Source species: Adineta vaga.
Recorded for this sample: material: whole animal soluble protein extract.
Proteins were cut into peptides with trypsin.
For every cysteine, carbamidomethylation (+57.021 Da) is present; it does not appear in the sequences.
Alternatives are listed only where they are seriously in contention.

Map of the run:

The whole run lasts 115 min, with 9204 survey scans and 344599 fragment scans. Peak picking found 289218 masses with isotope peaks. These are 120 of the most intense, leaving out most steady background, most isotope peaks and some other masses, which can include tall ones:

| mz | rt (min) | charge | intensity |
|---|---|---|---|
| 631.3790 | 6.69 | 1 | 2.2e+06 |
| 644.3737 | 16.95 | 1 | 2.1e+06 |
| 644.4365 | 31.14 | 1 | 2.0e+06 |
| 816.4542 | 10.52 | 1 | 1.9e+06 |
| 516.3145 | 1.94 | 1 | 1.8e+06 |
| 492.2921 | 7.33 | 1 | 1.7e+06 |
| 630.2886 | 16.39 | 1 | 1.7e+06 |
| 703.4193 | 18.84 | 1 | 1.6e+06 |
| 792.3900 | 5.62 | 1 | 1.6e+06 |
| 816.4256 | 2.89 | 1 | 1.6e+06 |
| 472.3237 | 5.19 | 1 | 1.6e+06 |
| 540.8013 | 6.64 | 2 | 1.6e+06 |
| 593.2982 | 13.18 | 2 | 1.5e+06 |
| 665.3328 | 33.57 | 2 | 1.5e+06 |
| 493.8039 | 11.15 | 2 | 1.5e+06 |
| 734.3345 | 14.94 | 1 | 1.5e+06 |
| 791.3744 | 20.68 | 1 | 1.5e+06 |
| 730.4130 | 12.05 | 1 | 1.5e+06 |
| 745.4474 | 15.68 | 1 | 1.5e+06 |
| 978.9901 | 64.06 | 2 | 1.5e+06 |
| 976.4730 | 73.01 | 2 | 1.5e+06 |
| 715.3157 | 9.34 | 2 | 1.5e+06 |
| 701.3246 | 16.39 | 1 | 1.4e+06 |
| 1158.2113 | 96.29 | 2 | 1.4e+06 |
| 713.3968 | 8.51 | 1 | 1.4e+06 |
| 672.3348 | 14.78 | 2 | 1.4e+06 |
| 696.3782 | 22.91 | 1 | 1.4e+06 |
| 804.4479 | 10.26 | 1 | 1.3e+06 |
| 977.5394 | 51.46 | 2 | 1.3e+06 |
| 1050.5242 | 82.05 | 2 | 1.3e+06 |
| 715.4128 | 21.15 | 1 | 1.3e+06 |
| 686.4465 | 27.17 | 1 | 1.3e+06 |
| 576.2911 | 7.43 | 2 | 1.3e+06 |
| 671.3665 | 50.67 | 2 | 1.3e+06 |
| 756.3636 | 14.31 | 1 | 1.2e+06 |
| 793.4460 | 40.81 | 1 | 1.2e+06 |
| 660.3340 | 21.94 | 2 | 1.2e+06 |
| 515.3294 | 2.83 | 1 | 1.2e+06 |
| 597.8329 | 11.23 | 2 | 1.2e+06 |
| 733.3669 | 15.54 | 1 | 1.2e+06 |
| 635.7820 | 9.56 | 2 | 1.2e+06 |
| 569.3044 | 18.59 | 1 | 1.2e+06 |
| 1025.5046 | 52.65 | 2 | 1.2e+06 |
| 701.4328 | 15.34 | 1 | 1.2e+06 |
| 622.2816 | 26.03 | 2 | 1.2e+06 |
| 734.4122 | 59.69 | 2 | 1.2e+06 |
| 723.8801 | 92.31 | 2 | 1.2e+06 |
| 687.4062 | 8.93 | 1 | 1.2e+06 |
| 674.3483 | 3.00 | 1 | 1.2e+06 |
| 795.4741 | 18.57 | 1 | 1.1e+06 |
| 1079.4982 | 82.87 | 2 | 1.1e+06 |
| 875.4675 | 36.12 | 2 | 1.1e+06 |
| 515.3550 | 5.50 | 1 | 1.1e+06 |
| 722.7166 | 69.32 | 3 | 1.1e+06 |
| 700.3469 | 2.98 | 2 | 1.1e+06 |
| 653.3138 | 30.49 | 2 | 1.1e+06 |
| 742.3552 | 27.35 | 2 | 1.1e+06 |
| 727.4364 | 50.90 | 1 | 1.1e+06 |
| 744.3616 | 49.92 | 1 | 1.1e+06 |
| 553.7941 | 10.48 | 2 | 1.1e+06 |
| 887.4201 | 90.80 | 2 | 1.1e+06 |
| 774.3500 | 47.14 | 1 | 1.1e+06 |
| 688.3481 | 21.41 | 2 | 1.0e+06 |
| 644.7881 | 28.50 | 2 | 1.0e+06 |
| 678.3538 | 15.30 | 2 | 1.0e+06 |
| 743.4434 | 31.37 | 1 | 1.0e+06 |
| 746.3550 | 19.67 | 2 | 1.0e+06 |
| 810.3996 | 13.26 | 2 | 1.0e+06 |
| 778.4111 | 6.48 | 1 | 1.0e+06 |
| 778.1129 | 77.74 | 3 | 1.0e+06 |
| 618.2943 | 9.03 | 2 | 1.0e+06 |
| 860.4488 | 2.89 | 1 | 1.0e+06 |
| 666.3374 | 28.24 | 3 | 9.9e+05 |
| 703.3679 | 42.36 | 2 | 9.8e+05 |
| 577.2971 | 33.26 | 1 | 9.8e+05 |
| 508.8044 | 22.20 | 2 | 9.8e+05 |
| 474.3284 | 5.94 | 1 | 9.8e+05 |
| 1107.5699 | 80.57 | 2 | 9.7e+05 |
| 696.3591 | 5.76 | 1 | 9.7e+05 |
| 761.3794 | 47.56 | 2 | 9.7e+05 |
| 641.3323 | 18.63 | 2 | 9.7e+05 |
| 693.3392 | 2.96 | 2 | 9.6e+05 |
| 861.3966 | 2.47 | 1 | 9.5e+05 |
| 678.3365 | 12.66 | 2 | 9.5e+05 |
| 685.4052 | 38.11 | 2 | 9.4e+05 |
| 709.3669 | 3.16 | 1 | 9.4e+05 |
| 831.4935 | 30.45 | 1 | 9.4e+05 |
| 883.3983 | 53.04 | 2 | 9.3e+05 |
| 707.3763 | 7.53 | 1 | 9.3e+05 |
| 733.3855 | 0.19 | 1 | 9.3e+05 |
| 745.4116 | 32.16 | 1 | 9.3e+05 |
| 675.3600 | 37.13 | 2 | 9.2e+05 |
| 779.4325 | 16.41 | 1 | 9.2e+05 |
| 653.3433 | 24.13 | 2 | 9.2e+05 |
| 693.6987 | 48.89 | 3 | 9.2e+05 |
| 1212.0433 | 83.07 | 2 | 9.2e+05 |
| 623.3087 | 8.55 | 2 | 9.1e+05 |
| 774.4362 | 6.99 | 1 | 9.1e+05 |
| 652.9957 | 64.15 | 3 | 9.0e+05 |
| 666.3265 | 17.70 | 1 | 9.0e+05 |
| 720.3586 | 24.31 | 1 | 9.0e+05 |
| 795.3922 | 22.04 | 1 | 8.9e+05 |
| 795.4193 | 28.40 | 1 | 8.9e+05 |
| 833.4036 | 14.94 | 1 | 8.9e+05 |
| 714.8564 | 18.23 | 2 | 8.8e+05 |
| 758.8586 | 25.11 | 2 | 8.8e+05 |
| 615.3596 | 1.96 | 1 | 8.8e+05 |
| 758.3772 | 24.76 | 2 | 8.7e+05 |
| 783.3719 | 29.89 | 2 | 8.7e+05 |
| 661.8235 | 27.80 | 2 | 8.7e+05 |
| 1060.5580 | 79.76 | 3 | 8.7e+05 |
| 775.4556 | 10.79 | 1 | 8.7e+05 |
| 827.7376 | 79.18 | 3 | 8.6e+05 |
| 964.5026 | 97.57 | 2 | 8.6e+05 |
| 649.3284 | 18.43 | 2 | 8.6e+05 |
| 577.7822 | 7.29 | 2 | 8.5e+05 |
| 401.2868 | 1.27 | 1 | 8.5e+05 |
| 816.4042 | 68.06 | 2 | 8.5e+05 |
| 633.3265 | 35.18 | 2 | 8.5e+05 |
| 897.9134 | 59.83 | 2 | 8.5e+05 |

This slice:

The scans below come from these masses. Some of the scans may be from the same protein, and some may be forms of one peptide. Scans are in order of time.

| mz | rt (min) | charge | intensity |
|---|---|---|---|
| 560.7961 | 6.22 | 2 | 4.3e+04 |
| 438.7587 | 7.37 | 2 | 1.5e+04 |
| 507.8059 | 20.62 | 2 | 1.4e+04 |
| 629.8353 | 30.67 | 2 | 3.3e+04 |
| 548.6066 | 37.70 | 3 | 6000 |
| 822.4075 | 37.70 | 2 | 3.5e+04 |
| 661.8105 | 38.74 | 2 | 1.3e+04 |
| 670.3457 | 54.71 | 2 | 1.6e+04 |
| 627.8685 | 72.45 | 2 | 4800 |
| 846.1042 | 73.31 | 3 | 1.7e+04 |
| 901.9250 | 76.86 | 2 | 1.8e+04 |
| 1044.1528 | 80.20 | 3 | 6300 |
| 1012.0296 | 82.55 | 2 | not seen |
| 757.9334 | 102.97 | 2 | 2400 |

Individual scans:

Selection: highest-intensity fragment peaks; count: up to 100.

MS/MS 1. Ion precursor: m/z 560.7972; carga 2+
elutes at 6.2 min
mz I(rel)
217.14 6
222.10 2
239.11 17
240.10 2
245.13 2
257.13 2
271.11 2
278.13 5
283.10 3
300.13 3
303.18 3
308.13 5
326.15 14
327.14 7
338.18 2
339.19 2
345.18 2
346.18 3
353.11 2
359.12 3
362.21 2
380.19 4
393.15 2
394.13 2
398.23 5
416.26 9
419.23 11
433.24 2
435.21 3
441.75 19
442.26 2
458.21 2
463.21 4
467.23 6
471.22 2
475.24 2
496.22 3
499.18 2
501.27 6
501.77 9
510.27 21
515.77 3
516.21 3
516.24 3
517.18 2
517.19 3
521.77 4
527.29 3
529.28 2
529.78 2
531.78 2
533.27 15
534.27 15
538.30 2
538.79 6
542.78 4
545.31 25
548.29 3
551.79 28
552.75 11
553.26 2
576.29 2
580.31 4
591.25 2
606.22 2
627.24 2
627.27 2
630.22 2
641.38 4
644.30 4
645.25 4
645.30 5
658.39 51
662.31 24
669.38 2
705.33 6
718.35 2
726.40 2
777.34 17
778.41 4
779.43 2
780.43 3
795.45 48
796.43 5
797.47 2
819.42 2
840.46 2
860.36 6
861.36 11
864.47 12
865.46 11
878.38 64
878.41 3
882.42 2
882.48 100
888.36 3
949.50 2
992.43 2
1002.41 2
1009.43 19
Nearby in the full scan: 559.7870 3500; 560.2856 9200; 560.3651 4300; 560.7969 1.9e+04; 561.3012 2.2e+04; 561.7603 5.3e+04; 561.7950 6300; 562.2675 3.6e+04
Leading candidate: THSHLELAGR
Confidence: 99%
Other contenders: n/a
Protein: a variant or close relative of Triokinase/FMN cyclase (XAT740_LOCUS17694, A0A814N8F0, Adineta ricciae)
What each peak is:
b2	239.11
y3	303.18
b3-18	308.13
b3	326.15
int. HLE	380.19
y7^2	398.23
y4	416.26
a4	435.21
y8^2	441.75
b4	463.21
int. HSHL	475.24
y9-18^2	501.27
y9^2	510.27
y5-18	527.29
y5	545.31
a5	548.29
parent-18^2	551.79
b5	576.29
y6	658.39
b6	705.33
y7-17	778.41
y7	795.45
y8-18	864.47
y8-17	865.46
y8	882.48
Likely also present: IMTDENGQSK (2+, m/z 561.76): b2 245.13, y3 362.21, y4 419.23, y5 533.27, y6 662.31, y7 777.34, y8 878.38, y9 1009.43

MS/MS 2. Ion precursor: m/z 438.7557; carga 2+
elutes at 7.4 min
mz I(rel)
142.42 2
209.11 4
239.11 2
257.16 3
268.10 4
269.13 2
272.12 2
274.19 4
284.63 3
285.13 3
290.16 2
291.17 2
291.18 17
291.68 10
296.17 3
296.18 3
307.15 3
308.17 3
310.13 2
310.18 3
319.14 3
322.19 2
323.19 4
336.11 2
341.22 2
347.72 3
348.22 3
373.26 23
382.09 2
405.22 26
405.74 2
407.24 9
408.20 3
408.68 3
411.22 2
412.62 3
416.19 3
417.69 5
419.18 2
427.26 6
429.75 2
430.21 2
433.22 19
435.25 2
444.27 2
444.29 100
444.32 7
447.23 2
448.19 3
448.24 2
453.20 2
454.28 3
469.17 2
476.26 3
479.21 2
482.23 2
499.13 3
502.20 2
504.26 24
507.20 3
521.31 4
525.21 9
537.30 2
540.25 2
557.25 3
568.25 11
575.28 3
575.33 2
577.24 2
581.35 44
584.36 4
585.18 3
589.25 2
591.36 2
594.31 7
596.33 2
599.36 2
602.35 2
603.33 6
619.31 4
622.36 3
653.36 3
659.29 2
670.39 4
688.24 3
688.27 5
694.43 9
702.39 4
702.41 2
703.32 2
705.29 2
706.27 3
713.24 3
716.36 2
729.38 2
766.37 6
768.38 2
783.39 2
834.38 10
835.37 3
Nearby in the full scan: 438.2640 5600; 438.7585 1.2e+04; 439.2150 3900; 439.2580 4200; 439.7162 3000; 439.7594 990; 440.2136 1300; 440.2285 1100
Leading candidate: (pyro)-QALHAVVR
Confidence: 99%
Other contenders: n/a
Protein: Triokinase/FMN cyclase (XAT740_LOCUS17694, A0A814N8F0, Adineta ricciae)
What each peak is:
y2-17	257.16
y2	274.19
y5^2	291.18
int. HAV	308.17
int. ALH	322.19
y6^2	347.72
y3	373.26
a4	405.22
int. HAVV	407.24
b4-17	416.19
y4-17	427.26
parent-18^2	429.75
b4	433.22
y4	444.29
a5	476.26
b5	504.26
a6	575.33
y5	581.35
b6	603.33
y6	694.43
b7	702.39

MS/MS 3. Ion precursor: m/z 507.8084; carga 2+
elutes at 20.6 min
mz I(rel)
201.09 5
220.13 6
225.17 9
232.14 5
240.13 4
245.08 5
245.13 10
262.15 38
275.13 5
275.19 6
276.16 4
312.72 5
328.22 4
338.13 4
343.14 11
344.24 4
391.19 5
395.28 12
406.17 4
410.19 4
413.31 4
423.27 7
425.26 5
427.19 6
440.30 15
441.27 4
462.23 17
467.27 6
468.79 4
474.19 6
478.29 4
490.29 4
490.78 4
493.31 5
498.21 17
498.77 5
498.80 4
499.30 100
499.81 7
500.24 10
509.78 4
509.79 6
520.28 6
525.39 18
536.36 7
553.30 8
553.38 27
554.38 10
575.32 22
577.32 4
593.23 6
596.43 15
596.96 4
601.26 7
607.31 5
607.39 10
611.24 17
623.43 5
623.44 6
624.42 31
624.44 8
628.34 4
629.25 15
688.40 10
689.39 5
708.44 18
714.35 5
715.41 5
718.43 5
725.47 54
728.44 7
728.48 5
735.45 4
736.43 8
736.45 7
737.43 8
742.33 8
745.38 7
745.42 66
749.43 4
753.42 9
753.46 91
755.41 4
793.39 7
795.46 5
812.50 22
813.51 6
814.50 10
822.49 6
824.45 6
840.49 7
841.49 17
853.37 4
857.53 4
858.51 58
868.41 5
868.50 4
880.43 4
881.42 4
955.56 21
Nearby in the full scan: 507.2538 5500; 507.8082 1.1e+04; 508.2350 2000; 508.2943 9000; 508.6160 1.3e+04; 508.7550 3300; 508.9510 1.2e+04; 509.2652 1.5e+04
Leading candidate: RLGLIAESR
Confidence: 99%
Other contenders: n/a
Protein: Triokinase/FMN cyclase (XAT740_LOCUS17694, A0A814N8F0, Adineta ricciae)
What each peak is:
int. AE	201.09
y2-17	245.13
y2	262.15
b6^2	312.72
y3	391.19
b4-17	423.27
b4	440.30
y4	462.23
parent-18^2	498.80
parent-17^2	499.30
a5	525.39
b5-17	536.36
b5	553.38
y5	575.32
a6	596.43
b6-17	607.39
b6	624.42
y6	688.40
a7	725.47
b7-18	735.45
b7-17	736.43
y7	745.42
b7	753.46
a8	812.50
b8-18	822.49
b8	840.49
y8	858.51

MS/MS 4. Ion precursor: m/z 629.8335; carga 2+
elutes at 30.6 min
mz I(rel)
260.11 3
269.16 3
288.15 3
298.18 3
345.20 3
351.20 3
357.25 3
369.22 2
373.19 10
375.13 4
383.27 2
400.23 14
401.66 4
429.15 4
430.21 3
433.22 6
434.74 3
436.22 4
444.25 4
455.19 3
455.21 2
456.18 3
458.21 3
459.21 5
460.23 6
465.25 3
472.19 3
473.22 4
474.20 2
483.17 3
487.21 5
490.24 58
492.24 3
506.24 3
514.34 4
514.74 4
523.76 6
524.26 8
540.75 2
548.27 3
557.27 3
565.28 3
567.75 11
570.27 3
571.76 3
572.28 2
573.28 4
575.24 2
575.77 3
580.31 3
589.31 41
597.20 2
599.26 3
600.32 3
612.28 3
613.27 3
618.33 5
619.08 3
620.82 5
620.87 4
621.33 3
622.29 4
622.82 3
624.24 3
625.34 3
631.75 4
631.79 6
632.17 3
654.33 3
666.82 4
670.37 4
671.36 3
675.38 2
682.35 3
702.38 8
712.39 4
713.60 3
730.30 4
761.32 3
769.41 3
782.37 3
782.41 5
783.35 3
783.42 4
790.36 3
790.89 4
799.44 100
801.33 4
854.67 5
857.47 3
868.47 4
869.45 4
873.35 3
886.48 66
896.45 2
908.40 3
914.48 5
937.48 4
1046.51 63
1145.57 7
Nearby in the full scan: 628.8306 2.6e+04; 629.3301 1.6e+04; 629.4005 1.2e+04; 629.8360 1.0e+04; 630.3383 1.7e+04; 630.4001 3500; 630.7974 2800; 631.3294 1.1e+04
Leading candidate: IVCSPLVGGSNR
Confidence: 99%
Other contenders: n/a
Protein: ATP-dependent RNA helicase (EDS130_LOCUS23696, A0A814U7M1, Adineta ricciae)
What each peak is:
int. VC	260.11
int. SPL	298.18
a3	345.20
b3	373.19
y8^2	400.23
y4	433.22
y9-18^2	434.74
int. CSPL	458.21
b4	460.23
y5-17	473.22
y5	490.24
y10-18^2	514.74
y10^2	523.76
b5	557.27
y6-17	572.28
y11^2	573.28
y6	589.31
parent-18^2	620.82
b6	670.37
y7	702.38
b7	769.41
y8-17	782.41
y8	799.44
y9-18	868.47
y9-17	869.45
y9	886.48
y10	1046.51
y11	1145.57

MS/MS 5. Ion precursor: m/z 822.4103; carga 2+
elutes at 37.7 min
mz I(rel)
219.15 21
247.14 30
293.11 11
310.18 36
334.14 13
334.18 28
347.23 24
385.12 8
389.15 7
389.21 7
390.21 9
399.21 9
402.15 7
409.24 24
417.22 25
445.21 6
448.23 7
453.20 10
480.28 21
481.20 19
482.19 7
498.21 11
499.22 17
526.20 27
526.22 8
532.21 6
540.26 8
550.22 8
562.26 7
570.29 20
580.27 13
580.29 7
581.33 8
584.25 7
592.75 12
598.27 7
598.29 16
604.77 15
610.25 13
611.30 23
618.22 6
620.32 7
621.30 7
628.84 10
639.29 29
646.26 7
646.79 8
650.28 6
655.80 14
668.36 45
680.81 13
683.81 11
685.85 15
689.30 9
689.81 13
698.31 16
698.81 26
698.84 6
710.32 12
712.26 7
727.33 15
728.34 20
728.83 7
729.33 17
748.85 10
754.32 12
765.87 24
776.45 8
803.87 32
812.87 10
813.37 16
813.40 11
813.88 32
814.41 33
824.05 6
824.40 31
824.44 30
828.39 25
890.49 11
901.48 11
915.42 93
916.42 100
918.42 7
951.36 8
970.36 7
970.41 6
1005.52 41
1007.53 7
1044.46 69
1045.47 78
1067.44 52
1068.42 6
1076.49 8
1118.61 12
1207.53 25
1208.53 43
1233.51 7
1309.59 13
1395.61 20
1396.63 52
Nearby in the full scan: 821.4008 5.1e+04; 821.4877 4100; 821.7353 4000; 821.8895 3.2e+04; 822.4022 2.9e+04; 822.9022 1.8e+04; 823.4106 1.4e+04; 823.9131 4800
Leading candidate: LCDHIDNTQSLSLK
Confidence: 99%
Other contenders: n/a
Protein: ATP-dependent RNA helicase (EDS130_LOCUS23696, A0A814U7M1, Adineta ricciae)
What each peak is:
y3	347.23
b3	389.15
a4	498.21
b4	526.20
b10-17^2	584.25
b10^2	592.75
a5	611.30
b5	639.29
b12-18^2	683.81
y12^2	685.85
b6	754.32
y13^2	765.87
y7	776.45
parent-18^2	813.40
parent-17^2	813.88
y8	890.49
y9	1005.52
y10	1118.61
Likely also present: FVSTYESCSTAVYK (2+, m/z 821.38): b2 247.14, y2 310.18, b3 334.18, y3 409.24, y4 480.28, y5 581.33, b5 598.29, y6 668.36, b6 727.33, y7 828.39, y8 915.42, y10 1207.53, b11 1233.51, y12 1395.61

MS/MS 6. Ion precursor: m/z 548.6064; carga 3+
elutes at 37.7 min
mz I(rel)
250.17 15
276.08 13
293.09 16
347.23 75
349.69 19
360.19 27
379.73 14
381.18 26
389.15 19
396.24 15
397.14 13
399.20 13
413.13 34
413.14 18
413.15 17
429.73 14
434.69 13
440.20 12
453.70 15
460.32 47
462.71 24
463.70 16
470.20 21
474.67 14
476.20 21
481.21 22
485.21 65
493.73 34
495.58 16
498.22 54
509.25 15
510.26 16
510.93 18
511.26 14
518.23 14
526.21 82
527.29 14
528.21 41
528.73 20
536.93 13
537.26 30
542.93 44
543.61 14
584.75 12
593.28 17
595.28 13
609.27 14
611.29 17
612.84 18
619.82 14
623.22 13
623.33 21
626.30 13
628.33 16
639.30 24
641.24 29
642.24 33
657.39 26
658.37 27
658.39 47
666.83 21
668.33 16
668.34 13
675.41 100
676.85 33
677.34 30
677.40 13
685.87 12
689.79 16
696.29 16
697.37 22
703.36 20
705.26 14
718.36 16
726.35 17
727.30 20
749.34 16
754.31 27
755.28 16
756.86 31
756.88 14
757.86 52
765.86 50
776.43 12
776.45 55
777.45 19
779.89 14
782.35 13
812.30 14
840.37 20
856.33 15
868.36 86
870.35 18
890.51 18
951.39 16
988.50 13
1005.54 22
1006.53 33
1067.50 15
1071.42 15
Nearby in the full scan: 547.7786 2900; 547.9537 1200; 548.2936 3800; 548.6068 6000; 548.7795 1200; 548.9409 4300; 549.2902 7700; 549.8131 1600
The same neutral mass as scan 5, in a different charge state and at about the same time. Recurring here: scan 5's b4, b5, b6, y3, y7, y8, y9 and y13^2.
Leading candidate: LCDHIDNTQSLSLK
Confidence: 99%
Other contenders: n/a
Protein: ATP-dependent RNA helicase (EDS130_LOCUS23696, A0A814U7M1, Adineta ricciae)
What each peak is:
y3	347.23
y7-18^2	379.73
b3	389.15
int. CDH	413.13
b7^2	434.69
y4	460.32
b8-18^2	476.20
int. DHID	481.21
b8^2	485.21
a4	498.22
b4	526.21
parent-17^3	542.93
y11-17^2	619.82
y11^2	628.33
b5	639.30
y6-18	657.39
y6-17	658.37
y6	675.41
y12-18^2	676.85
y12-17^2	677.34
b6	754.31
y13-18^2	756.86
y13^2	765.86
y7	776.45
a7	840.37
b7	868.36
y8	890.51
b8-18	951.39
y9-17	988.50
y9	1005.54

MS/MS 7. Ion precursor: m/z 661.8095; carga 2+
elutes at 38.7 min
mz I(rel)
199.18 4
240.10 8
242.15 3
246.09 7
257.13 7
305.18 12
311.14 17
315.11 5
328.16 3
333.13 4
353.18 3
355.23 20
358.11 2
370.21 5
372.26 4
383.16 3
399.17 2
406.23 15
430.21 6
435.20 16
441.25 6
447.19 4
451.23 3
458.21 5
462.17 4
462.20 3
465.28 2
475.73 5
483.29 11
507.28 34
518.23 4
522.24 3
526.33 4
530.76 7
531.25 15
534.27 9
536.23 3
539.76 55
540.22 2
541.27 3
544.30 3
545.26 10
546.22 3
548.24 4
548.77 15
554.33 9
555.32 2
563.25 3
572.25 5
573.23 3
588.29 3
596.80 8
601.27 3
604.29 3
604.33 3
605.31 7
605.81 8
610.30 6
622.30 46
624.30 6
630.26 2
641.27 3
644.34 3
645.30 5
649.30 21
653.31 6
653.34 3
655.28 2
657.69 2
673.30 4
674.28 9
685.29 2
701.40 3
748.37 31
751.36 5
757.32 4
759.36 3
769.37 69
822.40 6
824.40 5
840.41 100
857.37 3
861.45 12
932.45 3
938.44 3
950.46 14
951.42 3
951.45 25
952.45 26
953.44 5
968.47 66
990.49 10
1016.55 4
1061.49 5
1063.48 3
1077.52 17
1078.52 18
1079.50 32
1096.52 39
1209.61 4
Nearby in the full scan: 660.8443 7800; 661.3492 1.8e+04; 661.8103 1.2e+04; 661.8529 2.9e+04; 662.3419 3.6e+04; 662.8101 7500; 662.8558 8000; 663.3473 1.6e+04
Leading candidate: NMSEIVDVCQK
Confidence: 90%
Other contenders: n/a
Protein: a variant or close relative of Triokinase/FMN cyclase (XAT740_LOCUS17694, A0A814N8F0, Adineta ricciae)
What each peak is:
b2	246.09
b3-18	315.11
b3	333.13
y3	435.20
b4	462.17
y9-17^2	530.76
y4	534.27
y5	649.30
parent-17^2	653.31
y6	748.37
y7	861.45
y8	990.49
y9	1077.52
y9 isotope	1078.52

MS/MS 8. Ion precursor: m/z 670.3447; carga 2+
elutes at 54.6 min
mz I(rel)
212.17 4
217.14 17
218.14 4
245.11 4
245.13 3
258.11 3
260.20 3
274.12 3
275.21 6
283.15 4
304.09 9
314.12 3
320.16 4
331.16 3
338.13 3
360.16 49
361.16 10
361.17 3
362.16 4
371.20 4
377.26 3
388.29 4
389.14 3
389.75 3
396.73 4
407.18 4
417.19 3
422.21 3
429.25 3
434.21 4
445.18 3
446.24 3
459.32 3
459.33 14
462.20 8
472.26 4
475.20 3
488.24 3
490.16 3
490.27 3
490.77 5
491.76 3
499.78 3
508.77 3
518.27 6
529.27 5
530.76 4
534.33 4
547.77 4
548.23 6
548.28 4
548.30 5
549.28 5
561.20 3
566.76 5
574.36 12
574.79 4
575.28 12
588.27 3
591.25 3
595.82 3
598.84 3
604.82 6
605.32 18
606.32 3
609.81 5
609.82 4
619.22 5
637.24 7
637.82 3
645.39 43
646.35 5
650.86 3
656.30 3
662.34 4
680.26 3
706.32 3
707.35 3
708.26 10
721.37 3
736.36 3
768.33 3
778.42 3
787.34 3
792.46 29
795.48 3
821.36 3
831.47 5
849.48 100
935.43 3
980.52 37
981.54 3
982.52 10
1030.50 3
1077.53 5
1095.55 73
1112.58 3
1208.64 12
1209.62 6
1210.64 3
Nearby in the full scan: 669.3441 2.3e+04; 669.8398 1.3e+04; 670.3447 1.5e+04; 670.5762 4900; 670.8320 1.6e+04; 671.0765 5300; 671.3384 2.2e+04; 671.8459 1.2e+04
Leading candidate: MLDMGFADAIKK
Confidence: 99%
Other contenders: n/a
Protein: ATP-dependent RNA helicase (EDS130_LOCUS23696, A0A814U7M1, Adineta ricciae)
What each peak is:
a2	217.14
b2	245.13
y2	275.21
int. DMG	304.09
b3	360.16
y3	388.29
y7^2	396.73
int. MGFA	407.18
y4	459.33
y9^2	490.77
b5	548.23
y10^2	548.28
y5	574.36
y11-18^2	595.82
y11^2	604.82
y6	645.39
y7	792.46
y8-18	831.47
y8	849.48
y9	980.52
y10-18	1077.53
y10	1095.55
y11	1208.64

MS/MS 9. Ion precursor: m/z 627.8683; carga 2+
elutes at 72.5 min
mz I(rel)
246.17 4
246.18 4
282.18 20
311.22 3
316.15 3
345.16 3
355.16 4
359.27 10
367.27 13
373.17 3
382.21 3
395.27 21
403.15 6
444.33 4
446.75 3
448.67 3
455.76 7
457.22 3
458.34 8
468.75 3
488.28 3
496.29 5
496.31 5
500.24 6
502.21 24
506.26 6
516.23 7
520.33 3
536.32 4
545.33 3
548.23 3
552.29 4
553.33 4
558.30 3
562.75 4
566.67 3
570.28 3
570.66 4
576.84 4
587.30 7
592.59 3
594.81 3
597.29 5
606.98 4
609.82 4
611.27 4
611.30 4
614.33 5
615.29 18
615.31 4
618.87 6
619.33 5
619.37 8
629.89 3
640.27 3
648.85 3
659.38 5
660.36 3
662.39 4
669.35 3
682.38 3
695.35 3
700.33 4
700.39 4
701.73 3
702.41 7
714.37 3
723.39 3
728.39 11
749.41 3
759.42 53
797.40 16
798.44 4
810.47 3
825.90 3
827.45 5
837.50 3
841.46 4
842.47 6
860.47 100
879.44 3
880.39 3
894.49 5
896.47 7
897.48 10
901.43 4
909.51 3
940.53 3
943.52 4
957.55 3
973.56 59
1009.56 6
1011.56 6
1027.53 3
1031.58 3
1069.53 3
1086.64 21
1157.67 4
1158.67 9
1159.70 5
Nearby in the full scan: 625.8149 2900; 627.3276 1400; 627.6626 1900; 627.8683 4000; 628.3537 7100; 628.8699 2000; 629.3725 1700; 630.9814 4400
Leading candidate: PAILTGEDVIVK
Confidence: 99%
Other contenders: n/a
Protein: ATP-dependent RNA helicase (EDS130_LOCUS23696, A0A814U7M1, Adineta ricciae)
What each peak is:
y2	246.18
b3	282.18
y3	359.27
a4	367.27
b4	395.27
int. TGED	403.15
y4	458.34
b5	496.31
b6	553.33
parent-18^2	618.87
parent-17^2	619.37
b7	682.38
y6	702.41
y7	759.42
b8	797.40
y8-18	842.47
y8	860.47
b9	896.47
y9	973.56
b10	1009.56
y10	1086.64
y11	1157.67

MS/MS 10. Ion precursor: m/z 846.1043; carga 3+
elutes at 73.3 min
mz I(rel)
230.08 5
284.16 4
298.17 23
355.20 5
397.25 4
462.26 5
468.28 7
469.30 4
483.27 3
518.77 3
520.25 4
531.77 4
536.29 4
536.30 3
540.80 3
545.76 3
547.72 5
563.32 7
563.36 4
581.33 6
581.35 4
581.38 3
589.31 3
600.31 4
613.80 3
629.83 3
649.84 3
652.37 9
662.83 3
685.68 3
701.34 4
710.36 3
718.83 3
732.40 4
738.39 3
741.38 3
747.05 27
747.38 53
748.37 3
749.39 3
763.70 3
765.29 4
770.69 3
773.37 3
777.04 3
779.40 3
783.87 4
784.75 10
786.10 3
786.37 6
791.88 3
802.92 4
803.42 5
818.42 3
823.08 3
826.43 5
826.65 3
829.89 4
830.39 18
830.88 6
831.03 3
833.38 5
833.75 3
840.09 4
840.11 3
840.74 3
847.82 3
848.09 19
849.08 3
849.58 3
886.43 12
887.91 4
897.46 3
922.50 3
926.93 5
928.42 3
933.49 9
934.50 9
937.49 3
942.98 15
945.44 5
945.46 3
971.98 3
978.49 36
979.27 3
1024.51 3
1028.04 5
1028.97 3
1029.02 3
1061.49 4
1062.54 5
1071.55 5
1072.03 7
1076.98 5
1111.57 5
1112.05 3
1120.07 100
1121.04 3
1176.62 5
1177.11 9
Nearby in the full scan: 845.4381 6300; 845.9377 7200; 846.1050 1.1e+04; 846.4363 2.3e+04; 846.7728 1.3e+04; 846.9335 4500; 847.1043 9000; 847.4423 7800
Leading candidate: AP(ox)LPSVAIISGNGSGHEPAMVGFVGR
Confidence: 40%
Other contenders: n/a
Protein: a variant or close relative of Triokinase/FMN cyclase (XAT740_LOCUS17694, A0A814N8F0, Adineta ricciae), if the peptide is right
What each peak is:
int. PSV	284.16
b3	298.17
int. PSVA	355.20
int. LPSV	397.25
int. PSVAI	468.28
y10^2	531.77
b6-18	563.32
b6	581.33
y11^2	600.31
b7	652.37
y23^3	747.05
y23^3 isotope	747.38
y7-17	748.37
y24^3	784.75
y16^2	786.37
y17^2	829.89
parent-18^3	840.11
y18^2	886.43
y9	933.49
y19^2	942.98
y20^2	978.49
y21^2	1028.04
y10	1062.54
y22^2	1071.55
y23-17^2	1111.57
y23^2	1120.07
y24^2	1176.62

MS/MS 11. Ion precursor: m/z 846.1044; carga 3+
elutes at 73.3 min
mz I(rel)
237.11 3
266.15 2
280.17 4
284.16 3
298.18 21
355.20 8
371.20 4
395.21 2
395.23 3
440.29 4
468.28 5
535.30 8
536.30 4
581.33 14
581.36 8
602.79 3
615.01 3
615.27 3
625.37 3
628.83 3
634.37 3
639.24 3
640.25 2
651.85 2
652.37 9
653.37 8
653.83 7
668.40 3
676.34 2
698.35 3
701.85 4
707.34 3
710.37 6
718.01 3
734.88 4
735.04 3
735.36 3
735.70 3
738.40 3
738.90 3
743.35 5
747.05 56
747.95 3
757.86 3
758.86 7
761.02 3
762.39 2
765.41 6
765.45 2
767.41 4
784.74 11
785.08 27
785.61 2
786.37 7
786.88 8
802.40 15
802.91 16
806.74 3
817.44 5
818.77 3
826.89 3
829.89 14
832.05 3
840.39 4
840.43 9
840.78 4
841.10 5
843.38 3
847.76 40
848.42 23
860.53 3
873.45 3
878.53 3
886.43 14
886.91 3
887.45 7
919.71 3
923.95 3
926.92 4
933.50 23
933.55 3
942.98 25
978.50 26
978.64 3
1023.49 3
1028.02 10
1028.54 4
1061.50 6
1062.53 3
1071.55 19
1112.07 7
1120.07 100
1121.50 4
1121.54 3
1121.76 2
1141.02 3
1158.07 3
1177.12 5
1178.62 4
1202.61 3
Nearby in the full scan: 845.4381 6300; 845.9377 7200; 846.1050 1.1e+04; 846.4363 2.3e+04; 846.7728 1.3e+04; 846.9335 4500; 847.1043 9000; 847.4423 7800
Leading candidate: AP(ox)LPSVAIISGNGSGHEPAMVGFVGR
Confidence: 70%
Other contenders: n/a
Protein: a variant or close relative of Triokinase/FMN cyclase (XAT740_LOCUS17694, A0A814N8F0, Adineta ricciae), if the peptide is right
What each peak is:
int. PSV-18	266.15
b3-18	280.17
int. PSV	284.16
b3	298.18
int. PSVA	355.20
b4	395.23
int. PSVAI	468.28
y5	535.30
b6	581.33
int. PSVAII	581.36
y12^2	628.83
y6	634.37
b7	652.37
y23^3	747.05
y15^2	757.86
y7	765.41
b8	765.45
y24^3	784.74
y24^3 isotope	785.08
y16^2	786.37
y16^2 isotope	786.88
b17^2	802.40
b17^2 isotope	802.91
y17^2	829.89
parent-17^3	840.43
b9-18	860.53
b9	878.53
y18^2	886.43
y9	933.50
y19^2	942.98
y20^2	978.50
y21^2	1028.02
y10	1062.53
y22^2	1071.55
y23^2	1120.07

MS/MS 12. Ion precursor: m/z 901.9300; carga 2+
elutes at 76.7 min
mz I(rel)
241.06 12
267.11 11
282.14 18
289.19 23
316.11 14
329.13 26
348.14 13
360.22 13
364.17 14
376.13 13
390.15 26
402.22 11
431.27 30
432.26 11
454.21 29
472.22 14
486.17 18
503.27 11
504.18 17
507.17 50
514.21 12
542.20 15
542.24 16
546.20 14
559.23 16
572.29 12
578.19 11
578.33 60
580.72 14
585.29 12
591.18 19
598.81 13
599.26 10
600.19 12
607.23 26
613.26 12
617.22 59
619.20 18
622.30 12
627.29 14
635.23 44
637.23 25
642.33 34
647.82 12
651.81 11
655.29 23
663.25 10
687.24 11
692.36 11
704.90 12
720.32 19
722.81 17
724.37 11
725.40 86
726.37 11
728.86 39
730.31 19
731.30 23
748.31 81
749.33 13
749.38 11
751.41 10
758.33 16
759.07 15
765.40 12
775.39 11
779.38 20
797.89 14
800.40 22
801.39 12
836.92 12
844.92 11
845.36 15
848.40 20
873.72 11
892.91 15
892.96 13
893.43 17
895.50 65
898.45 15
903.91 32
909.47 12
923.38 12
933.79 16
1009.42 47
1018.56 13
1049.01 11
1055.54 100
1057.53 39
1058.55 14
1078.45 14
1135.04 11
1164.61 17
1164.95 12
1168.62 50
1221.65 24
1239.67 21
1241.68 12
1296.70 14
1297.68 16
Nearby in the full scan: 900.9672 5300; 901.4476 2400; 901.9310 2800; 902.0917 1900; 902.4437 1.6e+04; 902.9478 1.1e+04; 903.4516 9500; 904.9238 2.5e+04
Leading candidate: MGGTCGAICGLFFAAAAK
Confidence: 99%
Other contenders: n/a
Protein: Triokinase/FMN cyclase (XAT740_LOCUS17694, A0A814N8F0, Adineta ricciae)
What each peak is:
y3	289.19
b4-18	329.13
y4	360.22
int. GGTC	376.13
int. TCGA	390.15
y5	431.27
b5	507.17
y6	578.33
a7	607.23
b7-18	617.22
b7	635.23
a8	720.32
y7	725.40
y14^2	728.86
b8-18	730.31
b8	748.31
y15^2	779.38
parent-18^2	892.91
y9	895.50
y10	1055.54
b11	1078.45
y11	1168.62
y12	1239.67
y13	1296.70

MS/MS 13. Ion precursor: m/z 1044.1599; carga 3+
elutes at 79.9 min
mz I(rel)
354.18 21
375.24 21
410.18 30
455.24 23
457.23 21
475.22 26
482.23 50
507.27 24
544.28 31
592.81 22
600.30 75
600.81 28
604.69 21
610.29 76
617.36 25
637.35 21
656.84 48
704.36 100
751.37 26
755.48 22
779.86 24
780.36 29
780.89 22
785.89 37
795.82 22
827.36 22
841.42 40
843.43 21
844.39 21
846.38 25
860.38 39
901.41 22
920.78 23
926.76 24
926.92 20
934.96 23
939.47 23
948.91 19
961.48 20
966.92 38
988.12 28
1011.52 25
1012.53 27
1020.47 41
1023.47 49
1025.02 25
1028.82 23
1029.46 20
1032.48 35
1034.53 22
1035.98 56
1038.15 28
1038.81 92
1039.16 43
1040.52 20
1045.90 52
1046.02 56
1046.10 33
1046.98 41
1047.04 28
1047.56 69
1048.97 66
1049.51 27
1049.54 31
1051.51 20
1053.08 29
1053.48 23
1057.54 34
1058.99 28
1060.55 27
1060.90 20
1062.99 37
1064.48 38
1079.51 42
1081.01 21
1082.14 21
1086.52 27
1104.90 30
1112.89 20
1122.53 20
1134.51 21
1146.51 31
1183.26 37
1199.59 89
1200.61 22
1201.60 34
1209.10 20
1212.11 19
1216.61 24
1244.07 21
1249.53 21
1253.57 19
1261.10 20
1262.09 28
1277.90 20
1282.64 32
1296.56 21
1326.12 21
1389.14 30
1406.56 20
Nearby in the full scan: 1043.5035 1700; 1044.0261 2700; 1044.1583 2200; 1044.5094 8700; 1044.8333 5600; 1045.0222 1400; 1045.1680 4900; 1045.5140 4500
Leading candidate: APGQQQSFELLDDEMELGMGIHGESGVQK
Confidence: 90%
Other contenders: n/a
Protein: Triokinase/FMN cyclase (XAT740_LOCUS17694, A0A814N8F0, Adineta ricciae)
What each peak is:
b4	354.18
b5	482.23
y12^2	600.30
b6	610.29
y13^2	656.84
y7	704.36
b8-17	827.36
y8	841.42
b8	844.39
y27^3	988.12
y10	1011.52
y10 isotope	1012.53
y28^3	1020.47
parent-18^3	1038.15
y20^2	1079.51
b10	1086.52
b11	1199.59
y23^2	1261.10
y25^2	1389.14

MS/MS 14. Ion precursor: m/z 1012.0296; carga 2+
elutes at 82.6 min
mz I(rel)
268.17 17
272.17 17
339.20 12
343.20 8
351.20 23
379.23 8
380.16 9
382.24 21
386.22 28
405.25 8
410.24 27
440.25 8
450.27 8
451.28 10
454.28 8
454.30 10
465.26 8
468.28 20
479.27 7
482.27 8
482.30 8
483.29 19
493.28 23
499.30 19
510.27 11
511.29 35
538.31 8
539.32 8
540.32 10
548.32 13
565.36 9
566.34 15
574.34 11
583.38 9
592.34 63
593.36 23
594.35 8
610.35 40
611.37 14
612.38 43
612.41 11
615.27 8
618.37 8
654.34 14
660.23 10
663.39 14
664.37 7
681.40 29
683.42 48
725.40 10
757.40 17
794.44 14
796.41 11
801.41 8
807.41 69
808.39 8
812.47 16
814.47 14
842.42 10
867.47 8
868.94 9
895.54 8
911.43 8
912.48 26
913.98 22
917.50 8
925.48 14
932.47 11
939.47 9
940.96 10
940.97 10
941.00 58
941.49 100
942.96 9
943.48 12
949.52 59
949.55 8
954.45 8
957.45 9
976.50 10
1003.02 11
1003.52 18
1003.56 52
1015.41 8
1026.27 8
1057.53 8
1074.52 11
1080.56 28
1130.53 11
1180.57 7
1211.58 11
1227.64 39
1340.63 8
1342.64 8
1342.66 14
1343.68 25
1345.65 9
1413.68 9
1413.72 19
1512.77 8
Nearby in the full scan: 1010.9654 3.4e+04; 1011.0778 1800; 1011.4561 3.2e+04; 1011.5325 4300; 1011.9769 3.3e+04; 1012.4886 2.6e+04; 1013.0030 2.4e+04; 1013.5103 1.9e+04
Leading candidate: no reliable match

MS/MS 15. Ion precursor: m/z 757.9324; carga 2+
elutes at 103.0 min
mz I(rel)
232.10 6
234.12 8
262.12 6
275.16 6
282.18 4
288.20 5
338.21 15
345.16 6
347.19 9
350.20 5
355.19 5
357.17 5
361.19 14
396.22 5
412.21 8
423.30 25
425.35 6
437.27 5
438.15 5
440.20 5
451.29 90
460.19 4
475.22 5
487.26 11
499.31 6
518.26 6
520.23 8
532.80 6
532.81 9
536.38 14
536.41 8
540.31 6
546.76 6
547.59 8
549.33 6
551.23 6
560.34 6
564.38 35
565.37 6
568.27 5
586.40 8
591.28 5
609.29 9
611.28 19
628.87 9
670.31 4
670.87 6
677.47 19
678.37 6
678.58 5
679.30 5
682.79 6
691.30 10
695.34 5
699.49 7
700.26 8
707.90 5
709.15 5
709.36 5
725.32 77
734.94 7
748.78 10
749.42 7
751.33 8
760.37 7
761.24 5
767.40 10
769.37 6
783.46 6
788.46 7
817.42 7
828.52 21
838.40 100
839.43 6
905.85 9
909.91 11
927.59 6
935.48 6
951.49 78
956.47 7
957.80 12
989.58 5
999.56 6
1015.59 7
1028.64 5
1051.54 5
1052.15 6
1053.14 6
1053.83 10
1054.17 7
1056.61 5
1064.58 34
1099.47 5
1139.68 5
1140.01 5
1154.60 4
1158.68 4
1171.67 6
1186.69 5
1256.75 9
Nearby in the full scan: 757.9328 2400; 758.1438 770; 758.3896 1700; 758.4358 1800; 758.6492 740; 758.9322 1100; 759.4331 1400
Leading candidate: (pyro)-QILLIILNYTGDR
Confidence: 99%
Other contenders: n/a
Protein: Triokinase/FMN cyclase (XAT740_LOCUS17694, A0A814N8F0, Adineta ricciae)
What each peak is:
b3	338.21
b4	451.29
y9^2	532.80
a5	536.38
b5	564.38
y5	611.28
b6	677.47
y6	725.32
parent-17^2	749.42
y7	838.40
y8	951.49
y9	1064.58

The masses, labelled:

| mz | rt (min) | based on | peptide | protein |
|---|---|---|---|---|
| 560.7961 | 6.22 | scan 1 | THSHLELAGR | a variant or close relative of Triokinase/FMN cyclase (A0A814N8F0) |
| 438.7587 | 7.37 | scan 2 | (pyro)-QALHAVVR | Triokinase/FMN cyclase (A0A814N8F0) |
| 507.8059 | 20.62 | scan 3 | RLGLIAESR | Triokinase/FMN cyclase (A0A814N8F0) |
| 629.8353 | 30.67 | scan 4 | IVCSPLVGGSNR | ATP-dependent RNA helicase (A0A814U7M1) |
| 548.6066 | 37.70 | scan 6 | LCDHIDNTQSLSLK | ATP-dependent RNA helicase (A0A814U7M1) |
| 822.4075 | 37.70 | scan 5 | LCDHIDNTQSLSLK | ATP-dependent RNA helicase (A0A814U7M1) |
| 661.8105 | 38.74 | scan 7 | NMSEIVDVCQK | a variant or close relative of Triokinase/FMN cyclase (A0A814N8F0) |
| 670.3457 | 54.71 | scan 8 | MLDMGFADAIKK | ATP-dependent RNA helicase (A0A814U7M1) |
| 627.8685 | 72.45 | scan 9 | PAILTGEDVIVK | ATP-dependent RNA helicase (A0A814U7M1) |
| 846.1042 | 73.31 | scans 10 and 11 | AP(ox)LPSVAIISGNGSGHEPAMVGFVGR (uncertain) | a variant or close relative of Triokinase/FMN cyclase (A0A814N8F0), if the peptide is right |
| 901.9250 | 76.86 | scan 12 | MGGTCGAICGLFFAAAAK | Triokinase/FMN cyclase (A0A814N8F0) |
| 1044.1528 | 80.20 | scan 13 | APGQQQSFELLDDEMELGMGIHGESGVQK | Triokinase/FMN cyclase (A0A814N8F0) |
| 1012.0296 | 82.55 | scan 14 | unknown | - |
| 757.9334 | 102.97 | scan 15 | (pyro)-QILLIILNYTGDR | Triokinase/FMN cyclase (A0A814N8F0) |

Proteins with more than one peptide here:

- Scans 1, 2, 3, 7, 12, 13 and 15: 7 peptides of Triokinase/FMN cyclase (XAT740_LOCUS17694, A0A814N8F0, Adineta ricciae) or of its close relatives. Scans 10 and 11 may belong here too.
- Scans 4, 5, 6, 8 and 9: 4 peptides of ATP-dependent RNA helicase (EDS130_LOCUS23696, A0A814U7M1, Adineta ricciae). These scans cover residues 329-340, 401-412, 433-446 and 459-470 of its 932 residues.